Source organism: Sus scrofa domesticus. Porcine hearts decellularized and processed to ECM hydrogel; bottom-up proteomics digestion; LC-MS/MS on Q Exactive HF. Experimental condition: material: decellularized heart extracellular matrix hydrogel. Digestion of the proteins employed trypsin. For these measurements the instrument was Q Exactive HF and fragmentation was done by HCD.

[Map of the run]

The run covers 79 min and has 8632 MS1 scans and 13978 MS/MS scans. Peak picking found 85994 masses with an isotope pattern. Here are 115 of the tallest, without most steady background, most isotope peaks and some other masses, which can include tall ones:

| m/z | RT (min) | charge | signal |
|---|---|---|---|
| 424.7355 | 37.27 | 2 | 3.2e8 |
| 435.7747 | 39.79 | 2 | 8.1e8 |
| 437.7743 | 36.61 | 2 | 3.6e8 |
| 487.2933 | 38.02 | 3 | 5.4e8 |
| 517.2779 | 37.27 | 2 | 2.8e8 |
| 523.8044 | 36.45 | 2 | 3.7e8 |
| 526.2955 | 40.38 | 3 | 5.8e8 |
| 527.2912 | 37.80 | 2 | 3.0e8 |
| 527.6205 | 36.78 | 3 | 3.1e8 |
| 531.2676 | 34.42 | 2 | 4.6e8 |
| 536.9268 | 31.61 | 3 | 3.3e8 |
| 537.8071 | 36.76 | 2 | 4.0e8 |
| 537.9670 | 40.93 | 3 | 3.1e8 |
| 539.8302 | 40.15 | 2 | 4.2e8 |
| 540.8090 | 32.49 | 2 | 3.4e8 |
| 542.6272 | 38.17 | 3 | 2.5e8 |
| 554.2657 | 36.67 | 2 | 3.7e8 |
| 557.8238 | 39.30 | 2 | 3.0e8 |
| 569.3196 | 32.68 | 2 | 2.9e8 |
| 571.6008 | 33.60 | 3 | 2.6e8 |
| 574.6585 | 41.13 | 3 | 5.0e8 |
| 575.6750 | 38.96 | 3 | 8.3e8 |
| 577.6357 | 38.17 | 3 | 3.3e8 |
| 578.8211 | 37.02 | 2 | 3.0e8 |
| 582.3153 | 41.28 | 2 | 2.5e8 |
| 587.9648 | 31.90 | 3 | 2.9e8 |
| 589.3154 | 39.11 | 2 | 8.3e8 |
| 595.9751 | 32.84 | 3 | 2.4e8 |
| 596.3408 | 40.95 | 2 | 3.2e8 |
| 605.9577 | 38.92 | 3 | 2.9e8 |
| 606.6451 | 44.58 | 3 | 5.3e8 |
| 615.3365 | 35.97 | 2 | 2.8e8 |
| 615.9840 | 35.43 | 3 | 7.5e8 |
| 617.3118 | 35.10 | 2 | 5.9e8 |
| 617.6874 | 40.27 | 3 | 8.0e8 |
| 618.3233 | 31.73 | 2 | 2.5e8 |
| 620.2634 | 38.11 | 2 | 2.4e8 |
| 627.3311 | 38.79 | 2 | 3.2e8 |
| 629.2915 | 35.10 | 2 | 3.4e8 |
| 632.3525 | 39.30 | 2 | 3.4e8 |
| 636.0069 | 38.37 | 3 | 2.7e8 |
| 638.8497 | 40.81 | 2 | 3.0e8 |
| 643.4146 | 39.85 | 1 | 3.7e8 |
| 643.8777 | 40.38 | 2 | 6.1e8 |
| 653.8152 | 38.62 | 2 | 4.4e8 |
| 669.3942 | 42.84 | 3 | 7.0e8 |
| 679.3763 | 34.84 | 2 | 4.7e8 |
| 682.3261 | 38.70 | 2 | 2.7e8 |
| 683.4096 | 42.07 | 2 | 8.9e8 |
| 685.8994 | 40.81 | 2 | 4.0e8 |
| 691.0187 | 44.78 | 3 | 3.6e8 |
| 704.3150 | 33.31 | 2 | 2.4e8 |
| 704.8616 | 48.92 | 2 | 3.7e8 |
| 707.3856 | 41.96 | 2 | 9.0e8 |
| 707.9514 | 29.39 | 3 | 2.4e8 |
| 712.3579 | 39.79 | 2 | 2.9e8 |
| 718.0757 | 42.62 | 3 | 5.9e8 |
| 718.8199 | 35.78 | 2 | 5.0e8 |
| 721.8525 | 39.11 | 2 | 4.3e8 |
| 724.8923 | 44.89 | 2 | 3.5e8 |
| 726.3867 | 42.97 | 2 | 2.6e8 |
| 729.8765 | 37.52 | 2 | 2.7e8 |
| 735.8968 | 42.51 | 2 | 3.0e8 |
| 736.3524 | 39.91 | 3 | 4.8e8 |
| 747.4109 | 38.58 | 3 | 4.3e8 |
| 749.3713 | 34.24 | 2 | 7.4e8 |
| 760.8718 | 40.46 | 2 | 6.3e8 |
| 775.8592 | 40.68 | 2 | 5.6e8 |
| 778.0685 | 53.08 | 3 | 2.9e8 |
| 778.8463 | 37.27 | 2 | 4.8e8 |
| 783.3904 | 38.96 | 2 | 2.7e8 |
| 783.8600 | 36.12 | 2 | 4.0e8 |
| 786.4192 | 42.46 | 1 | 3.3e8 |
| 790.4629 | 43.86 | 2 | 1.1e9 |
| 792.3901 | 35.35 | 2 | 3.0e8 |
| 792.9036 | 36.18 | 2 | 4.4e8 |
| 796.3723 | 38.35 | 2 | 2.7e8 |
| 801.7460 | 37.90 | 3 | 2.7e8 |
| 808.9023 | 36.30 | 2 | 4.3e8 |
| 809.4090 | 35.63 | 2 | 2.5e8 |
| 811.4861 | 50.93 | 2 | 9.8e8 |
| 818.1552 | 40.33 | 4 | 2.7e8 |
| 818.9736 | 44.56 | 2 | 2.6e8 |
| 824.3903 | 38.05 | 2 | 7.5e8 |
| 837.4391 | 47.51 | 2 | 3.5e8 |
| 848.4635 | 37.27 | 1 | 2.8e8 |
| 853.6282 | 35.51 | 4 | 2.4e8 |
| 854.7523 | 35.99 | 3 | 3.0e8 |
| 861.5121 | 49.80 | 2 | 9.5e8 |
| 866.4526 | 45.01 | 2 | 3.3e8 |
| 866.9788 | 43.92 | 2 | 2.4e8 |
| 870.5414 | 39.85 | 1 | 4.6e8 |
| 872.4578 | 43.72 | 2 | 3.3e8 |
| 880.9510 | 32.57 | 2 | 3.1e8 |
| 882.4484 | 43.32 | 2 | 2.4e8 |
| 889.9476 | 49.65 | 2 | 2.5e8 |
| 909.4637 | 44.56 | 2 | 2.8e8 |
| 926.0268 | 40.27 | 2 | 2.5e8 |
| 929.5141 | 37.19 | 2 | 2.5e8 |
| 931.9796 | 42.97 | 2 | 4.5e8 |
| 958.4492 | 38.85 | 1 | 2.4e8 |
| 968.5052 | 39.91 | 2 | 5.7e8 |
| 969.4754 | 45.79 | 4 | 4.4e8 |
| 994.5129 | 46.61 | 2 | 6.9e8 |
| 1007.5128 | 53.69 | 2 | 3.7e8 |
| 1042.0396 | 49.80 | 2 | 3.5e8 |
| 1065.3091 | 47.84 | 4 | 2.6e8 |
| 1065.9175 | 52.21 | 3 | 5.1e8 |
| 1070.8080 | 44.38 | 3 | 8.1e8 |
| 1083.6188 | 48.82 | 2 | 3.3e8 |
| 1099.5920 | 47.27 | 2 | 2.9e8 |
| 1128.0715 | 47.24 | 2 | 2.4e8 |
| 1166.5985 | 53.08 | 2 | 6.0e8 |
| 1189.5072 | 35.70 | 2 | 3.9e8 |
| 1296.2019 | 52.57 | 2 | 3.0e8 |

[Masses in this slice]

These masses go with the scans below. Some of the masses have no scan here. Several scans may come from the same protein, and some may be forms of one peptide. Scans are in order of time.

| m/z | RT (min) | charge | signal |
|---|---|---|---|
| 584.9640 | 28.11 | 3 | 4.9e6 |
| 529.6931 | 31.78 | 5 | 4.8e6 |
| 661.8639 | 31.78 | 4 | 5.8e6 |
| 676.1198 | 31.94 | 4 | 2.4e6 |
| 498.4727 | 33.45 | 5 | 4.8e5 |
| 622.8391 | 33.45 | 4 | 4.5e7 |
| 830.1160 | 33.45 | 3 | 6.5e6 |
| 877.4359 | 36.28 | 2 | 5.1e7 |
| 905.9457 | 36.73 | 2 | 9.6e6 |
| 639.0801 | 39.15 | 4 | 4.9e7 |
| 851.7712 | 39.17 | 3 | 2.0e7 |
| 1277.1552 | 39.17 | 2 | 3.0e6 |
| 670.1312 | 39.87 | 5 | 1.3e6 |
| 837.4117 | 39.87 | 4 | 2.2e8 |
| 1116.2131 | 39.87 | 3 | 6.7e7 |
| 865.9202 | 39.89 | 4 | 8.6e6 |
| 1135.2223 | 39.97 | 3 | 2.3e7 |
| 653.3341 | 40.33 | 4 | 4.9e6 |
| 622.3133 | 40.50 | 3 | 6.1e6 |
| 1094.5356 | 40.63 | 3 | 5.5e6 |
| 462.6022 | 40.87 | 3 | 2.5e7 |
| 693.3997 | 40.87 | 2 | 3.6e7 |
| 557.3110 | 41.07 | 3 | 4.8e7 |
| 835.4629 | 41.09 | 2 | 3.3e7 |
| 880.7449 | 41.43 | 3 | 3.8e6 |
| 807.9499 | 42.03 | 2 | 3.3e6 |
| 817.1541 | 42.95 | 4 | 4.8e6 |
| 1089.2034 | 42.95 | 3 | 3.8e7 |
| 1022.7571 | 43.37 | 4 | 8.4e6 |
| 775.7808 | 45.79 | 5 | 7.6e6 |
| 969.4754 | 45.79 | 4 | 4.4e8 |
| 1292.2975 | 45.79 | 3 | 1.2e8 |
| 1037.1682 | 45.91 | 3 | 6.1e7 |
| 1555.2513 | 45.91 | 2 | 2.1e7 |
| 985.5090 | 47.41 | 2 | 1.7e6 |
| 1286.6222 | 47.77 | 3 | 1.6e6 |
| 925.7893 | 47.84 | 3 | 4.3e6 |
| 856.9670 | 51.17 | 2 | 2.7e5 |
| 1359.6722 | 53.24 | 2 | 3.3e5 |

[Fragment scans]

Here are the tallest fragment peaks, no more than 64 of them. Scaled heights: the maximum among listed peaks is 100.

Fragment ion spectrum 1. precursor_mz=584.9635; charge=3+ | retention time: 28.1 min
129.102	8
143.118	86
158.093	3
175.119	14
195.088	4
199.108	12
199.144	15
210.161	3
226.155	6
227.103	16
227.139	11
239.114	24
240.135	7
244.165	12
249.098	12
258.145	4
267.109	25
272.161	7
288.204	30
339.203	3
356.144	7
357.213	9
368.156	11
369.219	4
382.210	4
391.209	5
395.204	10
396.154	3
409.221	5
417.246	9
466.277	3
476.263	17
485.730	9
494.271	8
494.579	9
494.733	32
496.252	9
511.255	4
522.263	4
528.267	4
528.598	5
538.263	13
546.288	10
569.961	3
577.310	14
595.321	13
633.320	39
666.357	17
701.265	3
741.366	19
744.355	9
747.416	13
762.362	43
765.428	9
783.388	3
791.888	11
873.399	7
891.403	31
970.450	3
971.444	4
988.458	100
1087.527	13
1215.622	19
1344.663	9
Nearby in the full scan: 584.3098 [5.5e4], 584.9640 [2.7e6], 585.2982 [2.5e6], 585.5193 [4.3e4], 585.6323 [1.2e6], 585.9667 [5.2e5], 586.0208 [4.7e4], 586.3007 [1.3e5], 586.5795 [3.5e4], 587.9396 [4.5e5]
What each peak is: -
Best hit: no reliable match

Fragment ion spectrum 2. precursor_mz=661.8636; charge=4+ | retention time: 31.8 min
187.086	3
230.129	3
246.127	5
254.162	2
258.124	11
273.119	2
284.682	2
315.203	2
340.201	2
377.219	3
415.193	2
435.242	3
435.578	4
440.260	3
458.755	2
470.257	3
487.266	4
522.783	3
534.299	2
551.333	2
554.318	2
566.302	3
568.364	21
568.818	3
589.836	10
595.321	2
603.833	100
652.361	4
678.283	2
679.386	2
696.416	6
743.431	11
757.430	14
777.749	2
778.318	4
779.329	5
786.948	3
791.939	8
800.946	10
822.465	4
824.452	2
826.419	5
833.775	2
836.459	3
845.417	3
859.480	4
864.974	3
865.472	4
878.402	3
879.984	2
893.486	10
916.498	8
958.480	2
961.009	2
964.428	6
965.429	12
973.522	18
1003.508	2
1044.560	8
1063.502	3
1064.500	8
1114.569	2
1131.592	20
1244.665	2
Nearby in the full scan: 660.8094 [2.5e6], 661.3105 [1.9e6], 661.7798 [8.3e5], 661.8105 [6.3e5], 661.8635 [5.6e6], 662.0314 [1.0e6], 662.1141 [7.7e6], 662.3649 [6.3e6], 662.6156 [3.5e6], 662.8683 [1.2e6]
What each peak is:
mz,ion
254.162,int. RP
273.119,int. SAGG
284.682,y5++
315.203,y3
340.201,y6-NH3++
415.193,b3
435.242,b12+++
435.578,b12+++ isotope
458.755,y8++
470.257,b8++
487.266,y9++
522.783,y10++
534.299,b15+++
551.333,y5-NH3
566.302,y11++
595.321,b11-NH3++
603.833,b11++
652.361,b12++
679.386,y6-NH3
696.416,y6
757.430,b14++
791.939,b15-H2O++
800.946,b15++
836.459,b16++
859.480,y7
864.974,b17++
865.472,b17++ isotope
893.486,b18++
916.498,y8
973.522,y9
1044.560,y10
1114.569,y11-NH3
1131.592,y11
1244.665,y12
Best hit: REEAPSLRPVAPPISAGGYQPRPAK
ID confidence: 0.99
Source protein: Fibrinogen beta chain (A0A480TMT6)

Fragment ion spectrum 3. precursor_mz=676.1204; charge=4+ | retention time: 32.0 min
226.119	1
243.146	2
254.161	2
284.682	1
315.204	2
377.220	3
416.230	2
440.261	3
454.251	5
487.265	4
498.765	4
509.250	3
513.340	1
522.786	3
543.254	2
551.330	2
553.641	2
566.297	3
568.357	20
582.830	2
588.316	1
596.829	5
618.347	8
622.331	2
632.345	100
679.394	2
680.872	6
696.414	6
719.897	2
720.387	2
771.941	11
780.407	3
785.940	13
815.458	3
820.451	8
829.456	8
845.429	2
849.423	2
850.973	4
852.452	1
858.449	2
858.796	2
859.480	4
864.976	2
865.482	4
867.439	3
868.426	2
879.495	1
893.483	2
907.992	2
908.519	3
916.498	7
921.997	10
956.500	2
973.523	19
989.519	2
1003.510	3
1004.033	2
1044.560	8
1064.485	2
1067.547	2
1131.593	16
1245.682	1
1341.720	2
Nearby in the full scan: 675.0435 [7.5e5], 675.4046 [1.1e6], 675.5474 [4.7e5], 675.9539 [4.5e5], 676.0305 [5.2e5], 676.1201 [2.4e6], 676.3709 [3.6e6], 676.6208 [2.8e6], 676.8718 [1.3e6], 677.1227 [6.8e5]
What each peak is:
mz,ion
226.119,int. QP
254.161,int. RP
284.682,y5++
315.204,y3
454.251,b12+++
487.265,y9++
498.765,b8++
522.786,y10++
543.254,b4
551.330,y5-NH3
566.297,y11++
568.357,y5
588.316,b10-NH3++
596.829,b10++
632.345,b11++
679.394,y6-NH3
680.872,b12++
696.414,y6
719.897,y14++
720.387,b13-H2O++
785.940,b14++
820.451,b15-H2O++
829.456,b15++
852.452,b24+++
859.480,y7
864.976,b16++
865.482,b16++ isotope
893.483,b17++
916.498,y8
921.997,b18++
956.500,y9-NH3
973.523,y9
1044.560,y10
1067.547,b20++
1131.593,y11
1245.682,b11-H2O
1341.720,y13
Best hit: [+57.0215]-REEAPSLRPVAPPISAGGYQPRPAK
ID confidence: 0.50
Other contenders: RE[+57.0215]EAPSLRPVAPPISAGGYQPRPAK 0.05; REE[+57.0215]APSLRPVAPPISAGGYQPRPAK 0.05
Source protein: Fibrinogen beta chain (A0A480TMT6), if the peptide is right

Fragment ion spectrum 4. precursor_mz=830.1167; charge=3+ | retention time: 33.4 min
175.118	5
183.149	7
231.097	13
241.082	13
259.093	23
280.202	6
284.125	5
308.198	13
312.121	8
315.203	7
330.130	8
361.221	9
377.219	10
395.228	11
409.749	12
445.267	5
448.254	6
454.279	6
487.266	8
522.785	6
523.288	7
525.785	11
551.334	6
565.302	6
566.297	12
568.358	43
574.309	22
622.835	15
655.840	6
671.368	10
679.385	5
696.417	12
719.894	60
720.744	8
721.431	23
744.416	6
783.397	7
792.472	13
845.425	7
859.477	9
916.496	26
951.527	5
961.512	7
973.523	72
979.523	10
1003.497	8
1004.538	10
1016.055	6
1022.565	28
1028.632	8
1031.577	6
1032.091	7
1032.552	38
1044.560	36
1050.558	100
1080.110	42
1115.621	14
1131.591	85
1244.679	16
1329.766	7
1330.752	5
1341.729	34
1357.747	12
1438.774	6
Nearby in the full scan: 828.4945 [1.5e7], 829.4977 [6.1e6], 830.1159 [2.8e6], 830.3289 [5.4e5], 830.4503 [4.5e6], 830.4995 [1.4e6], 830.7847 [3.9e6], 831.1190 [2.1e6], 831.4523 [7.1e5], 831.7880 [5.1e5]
Against scan 2, the neutral mass is about 156.10 Da lighter. Shared peaks include scan 2's y7, y8, y9, y9++, y10, y10++, y11 and y11++. Shifted by that mass, divided by the ion's charge: that scan's b3 to 259.093 (b2 here), b11++ to 525.785 (b10++ here), b12++ to 574.309 (b11++ here), b14++ to 679.385 (b13++ here).
What each peak is:
mz,ion
231.097,a2
241.082,b2-H2O
259.093,b2
308.198,int. PPI
312.121,b3-H2O
315.203,y3
330.130,b3
395.228,int. PPIS
454.279,y4-NH3
487.266,y9++
522.785,y10++
523.288,int. PPISAG
525.785,b10++
551.334,y5-NH3
565.302,b11-H2O++
566.297,y11++
568.358,y5
574.309,b11++
622.835,b12++
671.368,y13++
679.385,b13++
696.417,y6
719.894,y14++
783.397,b7
859.477,y7
916.496,y8
951.527,a9
961.512,b9-H2O
973.523,y9
979.523,b9
1022.565,a10
1031.577,y20++
1032.552,b10-H2O
1044.560,y10
1050.558,b10
1080.110,y21++
1115.621,y22++
1131.591,y11
1341.729,y13
1357.747,b13
1438.774,y14
Best hit: EEAPSLRPVAPPISAGGYQPRPAK
ID confidence: 0.99
Source protein: Fibrinogen beta chain (A0A480TMT6)

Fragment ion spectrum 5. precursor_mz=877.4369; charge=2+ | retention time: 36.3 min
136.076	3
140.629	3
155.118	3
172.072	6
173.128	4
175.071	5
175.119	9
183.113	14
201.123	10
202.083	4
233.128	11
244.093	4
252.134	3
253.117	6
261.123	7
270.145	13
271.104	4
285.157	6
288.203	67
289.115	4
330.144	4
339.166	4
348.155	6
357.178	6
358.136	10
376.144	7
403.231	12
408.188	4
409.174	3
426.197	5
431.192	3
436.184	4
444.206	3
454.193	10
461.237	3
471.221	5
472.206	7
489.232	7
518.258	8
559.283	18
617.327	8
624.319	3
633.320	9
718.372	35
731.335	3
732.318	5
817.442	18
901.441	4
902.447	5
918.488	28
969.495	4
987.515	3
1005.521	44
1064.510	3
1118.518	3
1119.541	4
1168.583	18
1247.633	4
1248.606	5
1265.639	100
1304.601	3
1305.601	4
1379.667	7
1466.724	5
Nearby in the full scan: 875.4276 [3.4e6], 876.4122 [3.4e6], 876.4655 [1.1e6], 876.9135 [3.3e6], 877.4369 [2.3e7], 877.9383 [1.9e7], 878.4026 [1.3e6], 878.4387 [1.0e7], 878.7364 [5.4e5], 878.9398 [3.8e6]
What each peak is:
mz,ion
136.076,imm Y
173.128,a2
175.071,int. SS
175.119,y1
183.113,b2-H2O
201.123,b2
202.083,int. SN
233.128,int. PY-CO
261.123,int. PY
270.145,b3-H2O
271.104,int. SSN-H2O
288.203,y2
289.115,int. SSN
330.144,int. PYS-H2O
348.155,int. PYS
357.178,b4-H2O
376.144,int. SSSN
403.231,y3
461.237,a5
471.221,b5-H2O
472.206,b5-NH3
489.232,b5
518.258,y4
617.327,y5
624.319,y11-H2O++
633.320,y11++
718.372,y6
731.335,b7-H2O
732.318,b7-NH3
817.442,y7
918.488,y8
987.515,y9-H2O
1005.521,y9
1119.541,b11-H2O
1168.583,y10
1247.633,y11-H2O
1248.606,y11-NH3
1265.639,y11
1466.724,y13
Best hit: ISSSNPYSTVTVDDIR
ID confidence: 0.99
Source protein: F-actin cross-linking protein (ACTN2, F1RHL9)

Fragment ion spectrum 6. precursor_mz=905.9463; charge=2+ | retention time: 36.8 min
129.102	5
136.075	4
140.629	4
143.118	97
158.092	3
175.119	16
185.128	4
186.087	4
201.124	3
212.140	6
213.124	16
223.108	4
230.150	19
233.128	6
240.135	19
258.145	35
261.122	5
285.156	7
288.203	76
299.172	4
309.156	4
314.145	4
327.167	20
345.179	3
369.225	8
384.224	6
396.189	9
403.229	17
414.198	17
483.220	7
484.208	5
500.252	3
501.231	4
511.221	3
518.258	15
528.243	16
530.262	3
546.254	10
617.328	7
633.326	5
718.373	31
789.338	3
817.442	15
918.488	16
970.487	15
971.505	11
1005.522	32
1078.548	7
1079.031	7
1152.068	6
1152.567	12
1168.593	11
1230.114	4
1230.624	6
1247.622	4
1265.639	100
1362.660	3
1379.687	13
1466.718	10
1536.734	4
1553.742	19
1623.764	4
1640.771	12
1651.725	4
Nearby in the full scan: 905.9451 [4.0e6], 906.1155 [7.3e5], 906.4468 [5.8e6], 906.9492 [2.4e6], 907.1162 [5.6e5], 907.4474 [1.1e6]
Compared with scan 5, this peptide measures about 57.02 Da heavier. Recurring here: that scan's y6, y7, y8, y9, y10, y11, y11++ and y13. Shifted by that mass: that scan's b2 to 258.145, b5 to 546.254.
What each peak is:
mz,ion
136.075,imm Y
143.118,a1
158.092,y1-NH3
175.119,y1
201.124,int. TV
230.150,a2
233.128,int. PY-CO
240.135,b2-H2O
258.145,b2
261.122,int. PY
288.203,y2
327.167,b3-H2O
345.179,b3
403.229,y3
414.198,b4-H2O
500.252,y4-H2O
501.231,y4-NH3
518.258,y4
528.243,b5-H2O
546.254,b5
617.328,y5
633.326,y11++
718.373,y6
789.338,b7-NH3
817.442,y7
918.488,y8
1005.522,y9
1168.593,y10
1247.622,y11-H2O
1265.639,y11
1362.660,y12-NH3
1379.687,y12
1466.718,y13
1536.734,y14-NH3
1553.742,y14
1623.764,y15-NH3
1640.771,y15
Best hit: [+57.0215]-ISSSNPYSTVTVDDIR
ID confidence: 0.80
Source protein: F-actin cross-linking protein (ACTN2, F1RHL9), if the peptide is right

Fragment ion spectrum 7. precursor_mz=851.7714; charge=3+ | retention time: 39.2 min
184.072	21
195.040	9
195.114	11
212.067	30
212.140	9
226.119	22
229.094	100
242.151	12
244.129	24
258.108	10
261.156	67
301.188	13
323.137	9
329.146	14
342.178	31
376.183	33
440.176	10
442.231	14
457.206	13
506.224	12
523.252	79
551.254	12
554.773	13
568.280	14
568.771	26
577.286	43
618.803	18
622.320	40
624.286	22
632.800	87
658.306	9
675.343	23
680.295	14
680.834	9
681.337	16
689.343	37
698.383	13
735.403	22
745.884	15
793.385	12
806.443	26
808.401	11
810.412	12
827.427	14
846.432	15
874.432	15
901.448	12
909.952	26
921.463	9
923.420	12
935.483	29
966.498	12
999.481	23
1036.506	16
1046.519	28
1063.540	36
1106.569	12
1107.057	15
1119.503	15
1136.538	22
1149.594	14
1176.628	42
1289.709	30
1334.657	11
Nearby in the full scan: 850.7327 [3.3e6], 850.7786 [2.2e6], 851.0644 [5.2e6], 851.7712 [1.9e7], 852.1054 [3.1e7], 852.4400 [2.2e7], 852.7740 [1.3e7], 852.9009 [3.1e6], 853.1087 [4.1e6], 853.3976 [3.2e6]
What each peak is:
mz,ion
212.067,b2-NH3
229.094,b2
242.151,int. QL
244.129,y2-NH3
258.108,int. QE
261.156,y2
329.146,int. QEA
342.178,b3
376.183,y3
440.176,b4-NH3
442.231,int. IQEA
457.206,b4
506.224,y4-NH3
523.252,y4
568.771,b10++
622.320,y5
624.286,b11-NH3++
632.800,b11++
680.834,b12-NH3++
689.343,b12++
698.383,b6
735.403,y6
745.884,b13++
806.443,y7
827.427,b7
874.432,b15++
901.448,b16-NH3++
909.952,b16++
935.483,y8
966.498,b17++
999.481,b9
1046.519,y9-NH3
1063.540,y9
1106.569,y19++
1119.503,b10-NH3
1136.538,b10
1176.628,y10
1289.709,y11
Best hit: NNIDKLEGDHQLIQEALVFDNK
ID confidence: 0.99
Source protein: F-actin cross-linking protein (ACTN2, F1RHL9)

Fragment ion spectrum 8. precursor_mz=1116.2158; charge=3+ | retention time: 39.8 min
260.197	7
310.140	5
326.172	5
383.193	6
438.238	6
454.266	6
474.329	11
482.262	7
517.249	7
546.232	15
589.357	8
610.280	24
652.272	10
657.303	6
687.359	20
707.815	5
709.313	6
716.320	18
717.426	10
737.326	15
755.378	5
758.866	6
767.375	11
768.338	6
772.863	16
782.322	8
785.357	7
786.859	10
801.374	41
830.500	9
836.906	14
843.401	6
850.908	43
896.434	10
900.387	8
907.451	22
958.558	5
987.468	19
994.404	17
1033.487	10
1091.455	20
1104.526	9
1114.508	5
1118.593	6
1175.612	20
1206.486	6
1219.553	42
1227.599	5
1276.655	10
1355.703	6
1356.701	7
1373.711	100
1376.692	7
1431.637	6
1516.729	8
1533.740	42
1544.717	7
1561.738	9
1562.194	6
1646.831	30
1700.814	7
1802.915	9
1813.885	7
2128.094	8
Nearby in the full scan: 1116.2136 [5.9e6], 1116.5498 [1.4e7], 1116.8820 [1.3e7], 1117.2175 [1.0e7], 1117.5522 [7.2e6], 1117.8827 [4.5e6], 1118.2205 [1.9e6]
What each peak is:
mz,ion
260.197,y2
310.140,int. PPD
326.172,int. PDL
383.193,int. PDLG
438.238,b4
474.329,y4
482.262,int. PDLGV
517.249,b10++
589.357,y5
610.280,b12++
657.303,int. PTGC[+57.0215]QL
687.359,y12++
716.320,b14++
758.866,y13-NH3++
767.375,y13++
772.863,b15++
801.374,b16++
830.500,y7
850.908,b17++
896.434,b9
907.451,b18++
958.558,y8
987.468,b19++
1033.487,b10
1104.526,b11
1118.593,y9
1175.612,y10
1219.553,b12
1276.655,y11
1355.703,y12-H2O
1356.701,y12-H2O isotope
1373.711,y12
1431.637,b14
1516.729,y13-NH3
1533.740,y13
1544.717,b15
1646.831,y14
1700.814,b17
1802.915,y16
1813.885,b18
2128.094,y19
Best hit: KPPDAGGC[+57.0215]LHADPDLGVLC[+57.0215]PTGC[+57.0215]QLQDTLLK
ID confidence: 0.99
Source protein: Fibrinogen beta chain (A0A480TMT6)

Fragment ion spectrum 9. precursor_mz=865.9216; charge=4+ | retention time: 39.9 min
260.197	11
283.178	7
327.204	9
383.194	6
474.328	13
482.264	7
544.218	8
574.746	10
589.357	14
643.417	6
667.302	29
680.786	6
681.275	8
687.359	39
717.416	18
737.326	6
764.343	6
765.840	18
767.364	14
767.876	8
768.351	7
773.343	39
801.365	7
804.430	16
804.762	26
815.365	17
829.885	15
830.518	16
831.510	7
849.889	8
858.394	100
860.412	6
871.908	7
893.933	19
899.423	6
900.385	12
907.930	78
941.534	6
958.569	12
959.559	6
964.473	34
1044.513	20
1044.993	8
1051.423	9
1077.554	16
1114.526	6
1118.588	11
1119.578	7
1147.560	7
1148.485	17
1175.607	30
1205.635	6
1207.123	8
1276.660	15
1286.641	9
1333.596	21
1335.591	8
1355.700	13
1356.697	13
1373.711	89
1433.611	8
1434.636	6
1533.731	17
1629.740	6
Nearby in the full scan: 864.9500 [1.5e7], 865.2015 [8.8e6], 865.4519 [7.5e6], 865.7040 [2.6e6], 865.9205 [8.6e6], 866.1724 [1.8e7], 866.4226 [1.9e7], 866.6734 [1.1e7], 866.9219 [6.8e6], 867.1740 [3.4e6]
What each peak is: -
Best hit: unknown

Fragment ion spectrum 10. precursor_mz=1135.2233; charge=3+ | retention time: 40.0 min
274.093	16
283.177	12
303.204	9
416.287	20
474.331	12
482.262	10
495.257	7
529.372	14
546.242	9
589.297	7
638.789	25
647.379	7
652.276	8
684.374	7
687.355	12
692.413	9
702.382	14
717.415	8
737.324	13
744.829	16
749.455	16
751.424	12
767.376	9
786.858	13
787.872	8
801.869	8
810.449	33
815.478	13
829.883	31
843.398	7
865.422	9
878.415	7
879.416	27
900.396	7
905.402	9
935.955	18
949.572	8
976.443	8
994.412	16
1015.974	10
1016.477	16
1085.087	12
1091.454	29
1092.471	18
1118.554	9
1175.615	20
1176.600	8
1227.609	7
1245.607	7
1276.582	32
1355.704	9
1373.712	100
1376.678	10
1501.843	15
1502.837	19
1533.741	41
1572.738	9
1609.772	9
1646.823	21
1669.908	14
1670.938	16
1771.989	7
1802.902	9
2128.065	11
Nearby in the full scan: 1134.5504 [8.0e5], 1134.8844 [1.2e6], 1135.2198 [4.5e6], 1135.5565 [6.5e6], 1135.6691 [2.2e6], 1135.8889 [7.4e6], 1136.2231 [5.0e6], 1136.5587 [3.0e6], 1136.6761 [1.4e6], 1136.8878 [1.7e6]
What each peak is:
mz,ion
283.177,b2
474.331,y4
482.262,int. PDLGV
495.257,b4
638.789,b12++
687.355,y12++
717.415,y6
744.829,b14++
767.376,y13++
829.883,b16++
879.416,b17++
935.955,b18++
1015.974,b19++
1016.477,b19++ isotope
1175.615,y10
1276.582,b12
1355.704,y12-H2O
1373.712,y12
1533.741,y13
1572.738,b29++
1609.772,y30++
1646.823,y14
1802.902,y16
2128.065,y19
Best hit: [+57.0215]-KPPDAGGC[+57.0215]LHADPDLGVLC[+57.0215]PTGC[+57.0215]QLQDTLLK
ID confidence: 0.35
Source protein: Fibrinogen beta chain (A0A480TMT6), if the peptide is right

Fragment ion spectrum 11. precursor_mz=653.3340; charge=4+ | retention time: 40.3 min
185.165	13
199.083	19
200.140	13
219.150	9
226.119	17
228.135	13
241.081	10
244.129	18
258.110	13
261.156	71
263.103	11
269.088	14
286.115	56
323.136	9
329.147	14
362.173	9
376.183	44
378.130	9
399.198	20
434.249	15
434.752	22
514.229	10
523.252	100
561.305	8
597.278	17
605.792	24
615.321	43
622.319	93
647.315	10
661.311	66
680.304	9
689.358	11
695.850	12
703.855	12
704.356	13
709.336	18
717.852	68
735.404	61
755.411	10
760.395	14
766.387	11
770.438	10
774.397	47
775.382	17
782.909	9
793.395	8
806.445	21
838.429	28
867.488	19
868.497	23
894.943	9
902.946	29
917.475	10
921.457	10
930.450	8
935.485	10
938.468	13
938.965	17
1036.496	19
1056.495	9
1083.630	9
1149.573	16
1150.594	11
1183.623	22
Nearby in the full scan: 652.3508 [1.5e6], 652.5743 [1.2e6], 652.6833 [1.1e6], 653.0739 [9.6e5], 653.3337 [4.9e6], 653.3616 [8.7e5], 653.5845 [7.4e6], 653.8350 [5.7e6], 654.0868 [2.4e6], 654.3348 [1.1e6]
Compared with scan 7, the neutral mass is about 57.01 Da heavier. Recurring here: that scan's y2, y3, y4, y5, y6, y7 and y8. Moved by the same mass: that scan's b2 to 286.115, b3 to 399.198, b4 to 514.229, b6 to 755.411, b9 to 1056.495.
What each peak is:
mz,ion
200.140,int. NI-CO
228.135,int. NI
244.129,y2-NH3
258.110,int. QE
261.156,y2
263.103,int. FD
269.088,b2-NH3
286.115,b2
329.147,int. QEA
362.173,int. VFD
376.183,y3
399.198,b3
514.229,b4
523.252,y4
597.278,b10++
622.319,y5
661.311,b11++
709.336,b12-NH3++
717.852,b12++
735.404,y6
755.411,b6
774.397,b13++
806.445,y7
838.429,b14++
902.946,b15++
917.475,y8-H2O
935.485,y8
938.468,b16++
938.965,b16++ isotope
1056.495,b9
Best hit: [+57.0215]-NNIDKLEGDHQLIQEALVFDNK
ID confidence: 0.70
Source protein: F-actin cross-linking protein (ACTN2, F1RHL9), if the peptide is right

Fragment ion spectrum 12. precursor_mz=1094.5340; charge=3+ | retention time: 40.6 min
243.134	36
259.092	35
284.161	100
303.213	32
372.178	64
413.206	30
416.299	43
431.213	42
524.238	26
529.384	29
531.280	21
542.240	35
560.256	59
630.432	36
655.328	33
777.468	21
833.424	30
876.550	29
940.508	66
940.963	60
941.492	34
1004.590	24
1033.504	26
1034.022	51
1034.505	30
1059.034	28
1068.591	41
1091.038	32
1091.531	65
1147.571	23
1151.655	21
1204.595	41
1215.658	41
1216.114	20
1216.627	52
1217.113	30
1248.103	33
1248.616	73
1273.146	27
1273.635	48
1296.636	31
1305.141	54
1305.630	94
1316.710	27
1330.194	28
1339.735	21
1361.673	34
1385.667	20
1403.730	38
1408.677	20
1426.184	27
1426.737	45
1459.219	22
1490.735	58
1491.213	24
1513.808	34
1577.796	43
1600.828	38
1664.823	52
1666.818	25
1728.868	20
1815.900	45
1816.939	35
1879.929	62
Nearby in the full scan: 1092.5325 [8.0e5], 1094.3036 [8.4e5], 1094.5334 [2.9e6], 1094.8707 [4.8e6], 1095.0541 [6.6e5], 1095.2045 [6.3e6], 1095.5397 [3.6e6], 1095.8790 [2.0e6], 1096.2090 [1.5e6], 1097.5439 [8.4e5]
What each peak is:
mz,ion
243.134,int. IE
259.092,int. EE
284.161,b3-H2O
303.213,y2
372.178,int. IEE
413.206,b4-H2O
416.299,y3
431.213,b4
529.384,y4
542.240,b5-H2O
560.256,b5
630.432,y5
655.328,b6-H2O
777.468,y6
1004.590,y8-CH4SO
1033.504,y18++
1059.034,y19-CH4SO++
1068.591,y8
1091.038,y19++
1091.531,y19++ isotope
1147.571,y20++
1151.655,y9-CH4SO
1204.595,y21++
1215.658,y9
1216.114,y22-CH4SO++
1248.103,y22++
1296.636,y23-NH3++
1305.141,y23++
1316.710,y10
1339.735,y11-CH4SO
1361.673,y24++
1385.667,b13-NH3
1403.730,y11
1426.184,y25++
1490.735,y26++
1513.808,y13-CH4SO
1577.796,y13
1600.828,y14-CH4SO
1664.823,y14
1879.929,y16
Best hit: TSIEELNSNIDSVSQSSSSTFQYM[+15.9949]TLLKR
ID confidence: 0.99
Source protein: Fibrinogen beta chain (A0A480TMT6)

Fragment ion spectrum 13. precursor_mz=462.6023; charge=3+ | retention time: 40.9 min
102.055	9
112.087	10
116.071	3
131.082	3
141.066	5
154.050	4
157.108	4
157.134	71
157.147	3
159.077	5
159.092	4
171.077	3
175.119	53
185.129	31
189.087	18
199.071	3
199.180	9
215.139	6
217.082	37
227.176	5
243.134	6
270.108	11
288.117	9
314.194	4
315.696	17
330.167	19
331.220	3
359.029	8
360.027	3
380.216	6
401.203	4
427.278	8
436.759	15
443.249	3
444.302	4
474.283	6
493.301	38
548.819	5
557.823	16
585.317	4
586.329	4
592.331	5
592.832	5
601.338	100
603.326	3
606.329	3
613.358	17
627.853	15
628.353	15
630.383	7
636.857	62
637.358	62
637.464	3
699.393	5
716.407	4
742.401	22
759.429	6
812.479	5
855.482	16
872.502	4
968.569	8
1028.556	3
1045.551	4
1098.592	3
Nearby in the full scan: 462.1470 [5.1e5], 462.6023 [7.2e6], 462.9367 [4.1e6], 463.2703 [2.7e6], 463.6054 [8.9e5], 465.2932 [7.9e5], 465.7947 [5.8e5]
What each peak is:
mz,ion
102.055,imm E
112.087,imm R-NH3
131.082,int. AS-CO
141.066,int. AS-H2O
157.108,y1-H2O
157.134,a2
159.077,int. AS
159.092,imm W
175.119,y1
185.129,b2
189.087,int. SE-CO
199.071,int. SE-H2O
199.180,int. LL-CO
215.139,int. EL-CO
217.082,int. SE
227.176,int. LL
243.134,int. EL
270.108,int. ASE-H2O
288.117,int. ASE
314.194,y2-NH3
315.696,y4++
330.167,int. SEL
331.220,y2
380.216,y5++
401.203,b4
427.278,y3-NH3
436.759,y6++
443.249,int. SELL
444.302,y3
493.301,y7++
548.819,y8-H2O++
557.823,y8++
585.317,int. EWIR
592.331,y9-H2O++
592.832,y9-H2O++ isotope
601.338,y9++
613.358,y4-NH3
627.853,y10-H2O++
628.353,y10-H2O++ isotope
630.383,y4
636.857,y10++
637.358,y10++ isotope
742.401,y5-NH3
759.429,y5
855.482,y6-NH3
968.569,y7-NH3
Best hit: LASELLEWIRR
ID confidence: 0.99
Source protein: F-actin cross-linking protein (ACTN2, F1RHL9)

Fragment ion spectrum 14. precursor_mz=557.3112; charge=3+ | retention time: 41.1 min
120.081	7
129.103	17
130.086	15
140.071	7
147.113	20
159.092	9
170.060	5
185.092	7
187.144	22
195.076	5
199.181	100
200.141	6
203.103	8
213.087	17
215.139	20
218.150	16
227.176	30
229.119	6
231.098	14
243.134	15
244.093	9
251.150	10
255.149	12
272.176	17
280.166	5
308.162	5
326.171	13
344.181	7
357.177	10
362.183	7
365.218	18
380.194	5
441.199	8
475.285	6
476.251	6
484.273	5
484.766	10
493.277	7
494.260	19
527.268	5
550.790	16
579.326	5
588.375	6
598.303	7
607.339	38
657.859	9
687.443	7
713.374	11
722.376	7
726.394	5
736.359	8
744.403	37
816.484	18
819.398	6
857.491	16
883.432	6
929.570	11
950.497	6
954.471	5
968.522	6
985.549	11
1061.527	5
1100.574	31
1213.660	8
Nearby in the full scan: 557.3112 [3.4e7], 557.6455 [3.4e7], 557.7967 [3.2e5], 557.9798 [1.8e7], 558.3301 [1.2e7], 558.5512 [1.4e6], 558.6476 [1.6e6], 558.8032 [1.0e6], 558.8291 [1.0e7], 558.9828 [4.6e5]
What each peak is:
mz,ion
120.081,imm F
129.103,y1-H2O
130.086,y1-NH3
147.113,y1
187.144,int. TI-CO
199.181,a2
200.141,y2-H2O
203.103,int. ET-CO
213.087,int. ET-H2O
215.139,int. TI
218.150,y2
227.176,b2
229.119,int. ID
231.098,int. ET
243.134,int. LE
244.093,int. DQ
251.150,int. LH
326.171,int. LET-H2O
344.181,int. LET
357.177,int. IDQ
362.183,int. HLE-H2O
365.218,y3
380.194,int. HLE
476.251,y4-H2O
484.273,y8-H2O++
484.766,y8-NH3++
493.277,y8++
494.260,y4
550.790,y9++
657.859,y11++
713.374,y12-H2O++
722.376,y12++
726.394,y6-H2O
744.403,y6
857.491,y7
968.522,y8-NH3
985.549,y8
1100.574,y9
1213.660,y10
Best hit: LLETIDQLHLEFAK
ID confidence: 0.99
Source protein: F-actin cross-linking protein (ACTN2, F1RHL9)

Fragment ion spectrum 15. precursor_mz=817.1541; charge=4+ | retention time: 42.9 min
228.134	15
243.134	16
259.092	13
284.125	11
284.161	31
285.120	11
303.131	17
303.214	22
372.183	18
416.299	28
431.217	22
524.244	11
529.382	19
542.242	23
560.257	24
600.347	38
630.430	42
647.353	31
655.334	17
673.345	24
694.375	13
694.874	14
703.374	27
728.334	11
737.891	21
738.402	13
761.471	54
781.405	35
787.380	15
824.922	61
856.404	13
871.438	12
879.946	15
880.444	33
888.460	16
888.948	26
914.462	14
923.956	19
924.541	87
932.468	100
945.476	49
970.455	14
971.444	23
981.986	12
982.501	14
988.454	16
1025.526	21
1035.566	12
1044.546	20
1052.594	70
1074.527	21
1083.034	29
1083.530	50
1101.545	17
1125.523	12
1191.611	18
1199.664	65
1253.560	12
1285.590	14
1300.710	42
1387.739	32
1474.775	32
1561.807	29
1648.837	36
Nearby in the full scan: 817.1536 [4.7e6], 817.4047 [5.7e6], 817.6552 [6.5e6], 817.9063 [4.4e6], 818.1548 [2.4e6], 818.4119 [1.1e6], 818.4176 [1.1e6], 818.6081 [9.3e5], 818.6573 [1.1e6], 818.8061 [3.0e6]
Relative to scan 12, the neutral mass is about 15.99 Da lighter. Shared peaks include that scan's b4, b5, y2, y3, y4 and y5. Moved by the same mass: scan 12's y6 to 761.471, y8 to 1052.594, y9 to 1199.664, y10 to 1300.710, y11 to 1387.739.
What each peak is:
mz,ion
228.134,int. LN
243.134,int. IE
259.092,int. EE
284.161,b3-H2O
285.120,int. SQS-H2O
303.131,int. SQS
303.214,y2
416.299,y3
431.217,b4
529.382,y4
542.242,b5-H2O
560.257,b5
630.430,y5
655.334,b6-H2O
673.345,b6
694.375,y11++
694.874,y11++ isotope
737.891,y12++
761.471,y6
781.405,y13++
787.380,b7
824.922,y14++
856.404,b8-H2O
879.946,y15-H2O++
880.444,y15-NH3++
888.948,y15++
923.956,y16-NH3++
924.541,y7
932.468,y16++
970.455,b9-H2O
988.454,b9
1025.526,y18++
1035.566,y8-NH3
1052.594,y8
1074.527,y19-NH3++
1083.034,y19++
1083.530,b10-H2O
1101.545,b10
1199.664,y9
1285.590,b12-H2O
1300.710,y10
1387.739,y11
1474.775,y12
1561.807,y13
1648.837,y14
Best hit: TSIEELNSNIDSVSQSSSSTFQYMTLLKR
ID confidence: 0.99
Source protein: Fibrinogen beta chain (A0A480TMT6)

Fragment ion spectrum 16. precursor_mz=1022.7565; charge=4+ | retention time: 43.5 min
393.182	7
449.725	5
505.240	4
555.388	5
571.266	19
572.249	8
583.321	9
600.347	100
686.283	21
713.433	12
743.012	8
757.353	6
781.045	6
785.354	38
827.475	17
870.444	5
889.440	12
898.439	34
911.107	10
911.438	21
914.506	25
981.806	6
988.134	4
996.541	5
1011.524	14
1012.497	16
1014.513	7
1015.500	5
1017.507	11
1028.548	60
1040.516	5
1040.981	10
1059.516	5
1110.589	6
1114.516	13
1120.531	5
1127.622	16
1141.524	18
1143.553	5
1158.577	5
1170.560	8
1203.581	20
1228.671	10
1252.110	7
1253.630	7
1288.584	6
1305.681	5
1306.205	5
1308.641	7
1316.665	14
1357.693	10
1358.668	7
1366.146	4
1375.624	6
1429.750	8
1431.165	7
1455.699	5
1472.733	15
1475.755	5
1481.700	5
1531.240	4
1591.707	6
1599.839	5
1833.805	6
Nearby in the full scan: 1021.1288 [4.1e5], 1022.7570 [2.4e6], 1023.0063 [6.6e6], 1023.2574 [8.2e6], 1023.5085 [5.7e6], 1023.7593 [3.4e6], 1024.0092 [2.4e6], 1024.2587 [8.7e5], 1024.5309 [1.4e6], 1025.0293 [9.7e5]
What each peak is:
mz,ion
393.182,b6++
449.725,b7++
571.266,b9++
572.249,b4
583.321,y5-NH3
600.347,y5
686.283,b5
713.433,y6
743.012,b18+++
785.354,b6
827.475,y7
870.444,a7
898.439,b7
911.107,b22+++
911.438,b22+++ isotope
914.506,y8
1011.524,y9-NH3
1012.497,b8
1028.548,y9
1040.981,b17-H2O++
1110.589,y10-NH3
1127.622,y10
1141.524,b9
1170.560,b19++
1228.671,y11
1252.110,b20++
1288.584,b10
1308.641,b21++
1357.693,y12
1366.146,b22++
1375.624,b11
1455.699,y13-NH3
1472.733,y13
1591.707,b13
1833.805,b15
Best hit: [+57.0215]-RDNENVINEFSSELEKHQLYIDETVNSNIPTNLR
ID confidence: 0.45
Other contenders: RDNE[+57.0215]NVINEFSSELEKHQLYIDETVNSNIPTNLR 0.10; RD[+57.0215]NENVINEFSSELEKHQLYIDETVNSNIPTNLR 0.05
Source protein: Fibrinogen beta chain (A0A480TMT6), if the peptide is right

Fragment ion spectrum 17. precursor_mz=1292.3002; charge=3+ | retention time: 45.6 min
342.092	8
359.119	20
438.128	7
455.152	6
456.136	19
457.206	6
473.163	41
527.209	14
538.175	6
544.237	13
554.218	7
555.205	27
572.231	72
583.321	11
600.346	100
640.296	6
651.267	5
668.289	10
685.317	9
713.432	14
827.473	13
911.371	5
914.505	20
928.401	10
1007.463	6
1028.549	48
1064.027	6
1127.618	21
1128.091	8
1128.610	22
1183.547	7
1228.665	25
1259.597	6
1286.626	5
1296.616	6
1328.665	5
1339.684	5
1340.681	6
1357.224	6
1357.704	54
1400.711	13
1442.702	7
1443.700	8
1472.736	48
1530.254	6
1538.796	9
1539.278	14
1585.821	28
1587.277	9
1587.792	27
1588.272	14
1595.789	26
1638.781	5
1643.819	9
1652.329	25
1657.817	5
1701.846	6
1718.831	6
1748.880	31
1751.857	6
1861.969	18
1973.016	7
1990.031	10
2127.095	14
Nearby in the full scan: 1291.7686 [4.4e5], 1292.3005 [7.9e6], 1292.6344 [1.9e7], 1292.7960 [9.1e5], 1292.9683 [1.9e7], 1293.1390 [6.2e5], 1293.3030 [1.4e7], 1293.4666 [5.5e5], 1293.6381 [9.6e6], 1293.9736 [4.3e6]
What each peak is:
mz,ion
342.092,b3-NH3
359.119,b3
455.152,b4-H2O
456.136,b4-NH3
457.206,int. NENV
473.163,b4
544.237,a5
554.218,b5-H2O
555.205,b5-NH3
572.231,b5
583.321,y5-NH3
600.346,y5
668.289,b6-NH3
685.317,b6
713.432,y6
827.473,y7
911.371,b8-NH3
914.505,y8
928.401,b8
1007.463,b17++
1028.549,y9
1127.618,y10
1128.091,y19++
1228.665,y11
1259.597,b21++
1286.626,precursor-NH3+++
1340.681,y12-NH3
1357.704,y12
1400.711,y24++
1472.736,y13
1530.254,y26-NH3++
1585.821,y14
1587.277,y27-NH3++
1595.789,y27++
1643.819,y28-NH3++
1652.329,y28++
1748.880,y15
1861.969,y16
1990.031,y17
2127.095,y18
Best hit: DNENVINEFSSELEKHQLYIDETVNSNIPTNLR
ID confidence: 0.99
Source protein: Fibrinogen beta chain (A0A480TMT6)

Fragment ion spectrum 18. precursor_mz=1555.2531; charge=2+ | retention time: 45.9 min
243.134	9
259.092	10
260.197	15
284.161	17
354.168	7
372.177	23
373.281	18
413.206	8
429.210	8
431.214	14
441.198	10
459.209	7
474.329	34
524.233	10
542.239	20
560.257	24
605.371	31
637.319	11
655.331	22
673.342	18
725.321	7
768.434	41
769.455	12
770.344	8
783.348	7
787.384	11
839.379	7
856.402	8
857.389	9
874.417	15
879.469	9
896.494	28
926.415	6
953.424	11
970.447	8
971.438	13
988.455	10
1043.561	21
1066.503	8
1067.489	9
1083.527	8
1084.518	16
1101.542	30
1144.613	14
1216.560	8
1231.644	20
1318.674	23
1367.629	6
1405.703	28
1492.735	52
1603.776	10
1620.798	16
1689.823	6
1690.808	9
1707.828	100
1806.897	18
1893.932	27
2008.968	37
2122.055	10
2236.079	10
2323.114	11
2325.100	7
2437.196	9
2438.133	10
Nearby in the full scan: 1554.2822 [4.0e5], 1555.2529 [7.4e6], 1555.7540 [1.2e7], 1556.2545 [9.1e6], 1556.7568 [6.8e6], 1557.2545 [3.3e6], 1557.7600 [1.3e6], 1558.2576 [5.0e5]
Against scan 15, this peptide measures about 156.10 Da lighter. Recurring here: that scan's b4, b5, b6, b7, b9 and b10. Shifted by that mass: scan 15's y3 to 260.197 (y2 here), y4 to 373.281 (y3 here), y5 to 474.329 (y4 here), y6 to 605.371 (y5 here), y7 to 768.434 (y6 here).
What each peak is:
mz,ion
243.134,int. IE
259.092,int. EE
260.197,y2
284.161,b3-H2O
354.168,int. IEE-H2O
372.177,int. IEE
373.281,y3
413.206,b4-H2O
429.210,int. LNSN
431.214,b4
459.209,int. SIEE
474.329,y4
560.257,b5
605.371,y5
655.331,b6-H2O
673.342,b6
768.434,y6
787.384,b7
856.402,b8-H2O
857.389,b8-NH3
874.417,b8
879.469,y7-NH3
896.494,y7
970.447,b9-H2O
971.438,b9-NH3
988.455,b9
1043.561,y8
1083.527,b10-H2O
1084.518,b10-NH3
1101.542,b10
1144.613,y9
1216.560,b11
1231.644,y10
1318.674,y11
1405.703,y12
1492.735,y13
1603.776,y14-NH3
1620.798,y14
1689.823,y15-H2O
1690.808,y15-NH3
1707.828,y15
1806.897,y16
1893.932,y17
2008.968,y18
2122.055,y19
2236.079,y20
2323.114,y21
Best hit: TSIEELNSNIDSVSQSSSSTFQYMTLLK
ID confidence: 0.99
Source protein: Fibrinogen beta chain (A0A480TMT6)

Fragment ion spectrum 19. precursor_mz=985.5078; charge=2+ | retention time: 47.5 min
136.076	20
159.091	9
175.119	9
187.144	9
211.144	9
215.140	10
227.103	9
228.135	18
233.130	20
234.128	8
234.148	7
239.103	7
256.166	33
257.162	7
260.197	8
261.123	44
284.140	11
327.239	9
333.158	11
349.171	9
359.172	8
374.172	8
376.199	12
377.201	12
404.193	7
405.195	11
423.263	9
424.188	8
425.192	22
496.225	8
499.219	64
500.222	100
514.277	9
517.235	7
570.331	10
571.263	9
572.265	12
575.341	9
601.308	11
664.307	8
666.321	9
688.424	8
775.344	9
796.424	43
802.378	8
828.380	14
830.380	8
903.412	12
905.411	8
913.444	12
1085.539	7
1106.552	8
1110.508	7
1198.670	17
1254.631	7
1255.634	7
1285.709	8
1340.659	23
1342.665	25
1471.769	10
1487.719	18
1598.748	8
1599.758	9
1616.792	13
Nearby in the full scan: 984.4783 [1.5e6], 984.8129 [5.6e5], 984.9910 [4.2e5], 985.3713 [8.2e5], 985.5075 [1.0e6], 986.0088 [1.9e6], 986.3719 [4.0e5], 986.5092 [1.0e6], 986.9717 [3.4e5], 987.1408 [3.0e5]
What each peak is:
mz,ion
159.091,imm W
234.148,y2
349.171,y3
575.341,y5
688.424,y6
1198.670,y10
1285.709,y11
1471.769,y13
Best hit: QSPWGESPWQVILLDSK
ID confidence: 0.90
Source protein: Vitamin K-dependent protein C (PROC, Q9GLP2)

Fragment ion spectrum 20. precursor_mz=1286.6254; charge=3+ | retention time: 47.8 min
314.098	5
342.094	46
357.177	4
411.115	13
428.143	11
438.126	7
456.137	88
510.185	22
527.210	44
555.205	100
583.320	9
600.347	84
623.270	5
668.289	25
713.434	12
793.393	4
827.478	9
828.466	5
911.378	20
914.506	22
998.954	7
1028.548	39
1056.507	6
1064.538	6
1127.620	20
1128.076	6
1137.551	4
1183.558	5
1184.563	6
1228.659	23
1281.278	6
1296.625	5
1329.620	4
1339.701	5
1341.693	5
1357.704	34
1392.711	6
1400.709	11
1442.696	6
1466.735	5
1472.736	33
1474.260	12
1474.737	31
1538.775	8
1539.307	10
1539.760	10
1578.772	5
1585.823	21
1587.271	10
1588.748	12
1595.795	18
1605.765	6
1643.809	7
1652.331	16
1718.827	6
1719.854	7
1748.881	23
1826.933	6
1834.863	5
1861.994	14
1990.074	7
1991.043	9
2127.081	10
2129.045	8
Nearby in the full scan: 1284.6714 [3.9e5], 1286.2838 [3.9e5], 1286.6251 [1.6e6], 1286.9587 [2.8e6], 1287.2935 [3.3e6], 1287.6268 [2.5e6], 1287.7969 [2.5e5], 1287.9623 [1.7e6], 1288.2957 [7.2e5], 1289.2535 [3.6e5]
Relative to scan 17, this peptide measures about 17.02 Da lighter. Shared peaks include scan 17's y12, y13, y14, y15, y18, y24++, y27++ and y28++. Shifted by that mass: scan 17's b3 to 342.094, b4 to 456.137, b5 to 555.205, b6 to 668.289, b8 to 911.378.
What each peak is:
mz,ion
314.098,a3
342.094,b3
357.177,int. INE
428.143,a4
438.126,b4-H2O
456.137,b4
527.210,a5
555.205,b5
583.320,y5-NH3
600.347,y5
668.289,b6
713.434,y6
827.478,y7
911.378,b8
914.506,y8
998.954,b17++
1028.548,y9
1127.620,y10
1184.563,b20-H2O++
1228.659,y11
1339.701,y12-H2O
1357.704,y12
1400.709,y24++
1472.736,y13
1474.260,y25++
1538.775,y26++
1585.823,y14
1587.271,y27-NH3++
1595.795,y27++
1643.809,y28-NH3++
1652.331,y28++
1748.881,y15
2127.081,y18
Best hit: DN[-17.0265]ENVINEFSSELEKHQLYIDETVNSNIPTNLR
ID confidence: 0.70
Source protein: Fibrinogen beta chain (A0A480TMT6), if the peptide is right

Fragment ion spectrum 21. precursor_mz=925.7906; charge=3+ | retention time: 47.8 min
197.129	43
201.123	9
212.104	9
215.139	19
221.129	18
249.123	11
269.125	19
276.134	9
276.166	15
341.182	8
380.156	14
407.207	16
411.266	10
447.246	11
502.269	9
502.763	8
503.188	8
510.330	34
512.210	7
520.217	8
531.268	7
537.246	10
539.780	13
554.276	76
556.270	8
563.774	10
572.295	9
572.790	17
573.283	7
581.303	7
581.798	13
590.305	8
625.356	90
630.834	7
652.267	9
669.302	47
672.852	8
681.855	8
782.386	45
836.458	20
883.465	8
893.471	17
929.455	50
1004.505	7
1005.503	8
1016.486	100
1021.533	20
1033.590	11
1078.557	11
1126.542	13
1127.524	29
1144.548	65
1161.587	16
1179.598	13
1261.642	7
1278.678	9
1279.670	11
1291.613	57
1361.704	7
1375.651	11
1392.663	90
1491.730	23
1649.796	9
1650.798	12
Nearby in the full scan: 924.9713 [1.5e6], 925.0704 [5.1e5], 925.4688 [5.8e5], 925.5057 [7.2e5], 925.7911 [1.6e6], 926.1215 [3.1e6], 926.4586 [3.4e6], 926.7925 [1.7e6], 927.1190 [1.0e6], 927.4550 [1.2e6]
What each peak is:
mz,ion
197.129,int. TL-H2O
201.123,int. TV
212.104,int. PN
215.139,int. TL
221.129,int. TF-CO
249.123,int. TF
269.125,y4-NH3++
276.134,int. FQ
276.166,y2
407.207,y3
502.269,int. M[+57.0215]TLV
537.246,y4-NH3
554.276,y4
563.774,y9-H2O++
669.302,y5
782.386,y6
929.455,y7
1016.486,y8
1127.524,y9-NH3
1144.548,y9
1291.613,y10
1392.663,y11
1491.730,y12
1649.796,y14
1650.798,y14 isotope
Best hit: IM[+57.0215]TLVDPNGQGTVTFQSFIDFMTR
ID confidence: 0.40
Other contenders: [+57.0215]-IMTLVDPNGQGTVTFQSFIDFMTR 0.25; IMTLVD[+57.0215]PNGQGTVTFQSFIDFMTR 0.05
Source protein: F-actin cross-linking protein (ACTN2, F1RHL9), if the peptide is right

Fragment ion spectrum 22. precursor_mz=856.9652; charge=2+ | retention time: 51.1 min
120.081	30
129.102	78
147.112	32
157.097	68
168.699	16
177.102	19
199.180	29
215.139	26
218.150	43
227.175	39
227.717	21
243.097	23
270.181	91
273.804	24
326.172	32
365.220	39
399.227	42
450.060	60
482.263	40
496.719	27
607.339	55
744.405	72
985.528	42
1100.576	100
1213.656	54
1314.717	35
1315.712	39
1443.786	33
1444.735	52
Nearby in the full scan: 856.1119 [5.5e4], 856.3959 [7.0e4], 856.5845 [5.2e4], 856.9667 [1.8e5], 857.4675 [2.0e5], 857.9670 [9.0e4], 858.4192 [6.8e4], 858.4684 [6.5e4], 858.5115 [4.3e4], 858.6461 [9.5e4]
Compared with scan 14, this peptide measures about 43.00 Da heavier. The peaks in common include that scan's y1, y2, y3, y6, y9 and y10. Moved by the same mass: that scan's b2 to 270.181.
What each peak is:
mz,ion
120.081,imm F
129.102,a1
147.112,y1
157.097,b1
215.139,int. TI
218.150,y2
270.181,b2
365.220,y3
399.227,b3
482.263,b4-H2O
607.339,y5
744.405,y6
1100.576,y9
1213.656,y10
1314.717,y11
1315.712,y11 isotope
Best hit: [+43.0058]-LLETIDQLHLEFAK
ID confidence: 0.90
Source protein: F-actin cross-linking protein (ACTN2, F1RHL9)

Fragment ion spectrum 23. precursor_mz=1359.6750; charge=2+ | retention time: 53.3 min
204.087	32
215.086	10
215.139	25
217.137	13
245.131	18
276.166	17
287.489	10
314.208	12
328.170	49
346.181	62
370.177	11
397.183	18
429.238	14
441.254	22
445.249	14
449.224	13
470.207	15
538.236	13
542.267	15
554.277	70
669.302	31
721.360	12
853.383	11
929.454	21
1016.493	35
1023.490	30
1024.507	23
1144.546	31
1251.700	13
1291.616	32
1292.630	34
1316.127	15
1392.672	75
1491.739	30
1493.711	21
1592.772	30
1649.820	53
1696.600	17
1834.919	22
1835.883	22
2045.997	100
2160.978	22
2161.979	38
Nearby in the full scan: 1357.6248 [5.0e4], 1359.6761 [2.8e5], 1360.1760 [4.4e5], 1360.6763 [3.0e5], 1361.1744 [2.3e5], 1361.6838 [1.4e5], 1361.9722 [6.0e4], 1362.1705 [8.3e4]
What each peak is:
mz,ion
215.139,int. TL
217.137,a2
245.131,b2
276.166,y2
314.208,int. TLV
328.170,b3-H2O
346.181,b3
397.183,int. PNGQ
429.238,int. TLVD
441.254,b4-H2O
445.249,int. MTLV
554.277,y4
669.302,y5
929.454,y7
1016.493,y8
1023.490,y18++
1144.546,y9
1291.616,y10
1292.630,y10 isotope
1392.672,y11
1491.739,y12
1592.772,y13
1649.820,y14
2045.997,y18
2160.978,y19
2161.979,y19 isotope
Best hit: IMTLVDPNGQGTVTFQSFIDFMTR
ID confidence: 0.99
Source protein: F-actin cross-linking protein (ACTN2, F1RHL9)

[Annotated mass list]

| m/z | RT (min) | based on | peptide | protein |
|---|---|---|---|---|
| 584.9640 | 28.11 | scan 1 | not assigned | - |
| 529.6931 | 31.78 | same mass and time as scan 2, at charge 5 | REEAPSLRPVAPPISAGGYQPRPAK | Fibrinogen beta chain (A0A480TMT6) |
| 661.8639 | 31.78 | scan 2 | REEAPSLRPVAPPISAGGYQPRPAK | Fibrinogen beta chain (A0A480TMT6) |
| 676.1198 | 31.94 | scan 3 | [+57.0215]-REEAPSLRPVAPPISAGGYQPRPAK (only a guess) | Fibrinogen beta chain (A0A480TMT6), if the peptide is right |
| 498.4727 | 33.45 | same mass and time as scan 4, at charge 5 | EEAPSLRPVAPPISAGGYQPRPAK | Fibrinogen beta chain (A0A480TMT6) |
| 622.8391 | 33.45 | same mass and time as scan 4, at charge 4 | EEAPSLRPVAPPISAGGYQPRPAK | Fibrinogen beta chain (A0A480TMT6) |
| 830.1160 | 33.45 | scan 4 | EEAPSLRPVAPPISAGGYQPRPAK | Fibrinogen beta chain (A0A480TMT6) |
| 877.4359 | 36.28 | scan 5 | ISSSNPYSTVTVDDIR | ACTN2 |
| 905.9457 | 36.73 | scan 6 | [+57.0215]-ISSSNPYSTVTVDDIR (uncertain) | ACTN2, if the peptide is right |
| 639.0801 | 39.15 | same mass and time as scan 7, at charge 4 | NNIDKLEGDHQLIQEALVFDNK | ACTN2 |
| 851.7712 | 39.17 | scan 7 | NNIDKLEGDHQLIQEALVFDNK | ACTN2 |
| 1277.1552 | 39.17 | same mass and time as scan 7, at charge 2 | NNIDKLEGDHQLIQEALVFDNK | ACTN2 |
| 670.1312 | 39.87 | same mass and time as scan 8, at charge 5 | KPPDAGGC[+57.0215]LHADPDLGVLC[+57.0215]PTGC[+57.0215]QLQDTLLK | Fibrinogen beta chain (A0A480TMT6) |
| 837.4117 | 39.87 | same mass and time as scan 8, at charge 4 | KPPDAGGC[+57.0215]LHADPDLGVLC[+57.0215]PTGC[+57.0215]QLQDTLLK | Fibrinogen beta chain (A0A480TMT6) |
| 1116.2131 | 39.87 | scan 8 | KPPDAGGC[+57.0215]LHADPDLGVLC[+57.0215]PTGC[+57.0215]QLQDTLLK | Fibrinogen beta chain (A0A480TMT6) |
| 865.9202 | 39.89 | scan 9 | not assigned | - |
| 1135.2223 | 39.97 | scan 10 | [+57.0215]-KPPDAGGC[+57.0215]LHADPDLGVLC[+57.0215]PTGC[+57.0215]QLQDTLLK (only a guess) | Fibrinogen beta chain (A0A480TMT6), if the peptide is right |
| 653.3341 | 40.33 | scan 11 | [+57.0215]-NNIDKLEGDHQLIQEALVFDNK (uncertain) | ACTN2, if the peptide is right |
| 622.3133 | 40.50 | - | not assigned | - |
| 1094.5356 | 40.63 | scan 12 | TSIEELNSNIDSVSQSSSSTFQYM[+15.9949]TLLKR | Fibrinogen beta chain (A0A480TMT6) |
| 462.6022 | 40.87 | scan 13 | LASELLEWIRR | ACTN2 |
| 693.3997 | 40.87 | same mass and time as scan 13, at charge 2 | LASELLEWIRR | ACTN2 |
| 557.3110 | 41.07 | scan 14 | LLETIDQLHLEFAK | ACTN2 |
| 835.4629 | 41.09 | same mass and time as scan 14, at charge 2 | LLETIDQLHLEFAK | ACTN2 |
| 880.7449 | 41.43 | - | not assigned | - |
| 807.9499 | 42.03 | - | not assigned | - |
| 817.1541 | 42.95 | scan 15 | TSIEELNSNIDSVSQSSSSTFQYMTLLKR | Fibrinogen beta chain (A0A480TMT6) |
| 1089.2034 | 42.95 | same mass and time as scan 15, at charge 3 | TSIEELNSNIDSVSQSSSSTFQYMTLLKR | Fibrinogen beta chain (A0A480TMT6) |
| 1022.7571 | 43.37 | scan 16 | [+57.0215]-RDNENVINEFSSELEKHQLYIDETVNSNIPTNLR (only a guess) | Fibrinogen beta chain (A0A480TMT6), if the peptide is right |
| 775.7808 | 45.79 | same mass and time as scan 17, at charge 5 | DNENVINEFSSELEKHQLYIDETVNSNIPTNLR | Fibrinogen beta chain (A0A480TMT6) |
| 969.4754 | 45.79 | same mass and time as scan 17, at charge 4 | DNENVINEFSSELEKHQLYIDETVNSNIPTNLR | Fibrinogen beta chain (A0A480TMT6) |
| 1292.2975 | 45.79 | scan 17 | DNENVINEFSSELEKHQLYIDETVNSNIPTNLR | Fibrinogen beta chain (A0A480TMT6) |
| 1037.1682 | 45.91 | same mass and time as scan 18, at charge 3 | TSIEELNSNIDSVSQSSSSTFQYMTLLK | Fibrinogen beta chain (A0A480TMT6) |
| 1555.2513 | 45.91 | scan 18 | TSIEELNSNIDSVSQSSSSTFQYMTLLK | Fibrinogen beta chain (A0A480TMT6) |
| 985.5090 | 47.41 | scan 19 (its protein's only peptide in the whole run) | QSPWGESPWQVILLDSK | PROC (rests on one peptide) |
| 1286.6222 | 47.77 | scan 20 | DN[-17.0265]ENVINEFSSELEKHQLYIDETVNSNIPTNLR (uncertain) | Fibrinogen beta chain (A0A480TMT6), if the peptide is right |
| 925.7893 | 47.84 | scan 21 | IM[+57.0215]TLVDPNGQGTVTFQSFIDFMTR (only a guess) | ACTN2, if the peptide is right |
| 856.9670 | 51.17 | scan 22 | [+43.0058]-LLETIDQLHLEFAK | ACTN2 |
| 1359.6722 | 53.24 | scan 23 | IMTLVDPNGQGTVTFQSFIDFMTR | ACTN2 |

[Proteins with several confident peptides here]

- Scans 2, 4, 8, 12, 15, 17 and 18: 6 peptides of Fibrinogen beta chain (A0A480TMT6). These scans cover residues 57-81, 92-122, 129-157 and 168-200 of its 495 residues. Scans 3, 10, 16 and 20 may belong here too.
- Scans 5, 7, 13, 14, 22 and 23: 5 peptides of F-actin cross-linking protein (ACTN2, F1RHL9). These scans cover residues 289-299, 510-523, 593-608, 690-711 and 797-820 of its 894 residues. Scans 6, 11 and 21 may belong here too.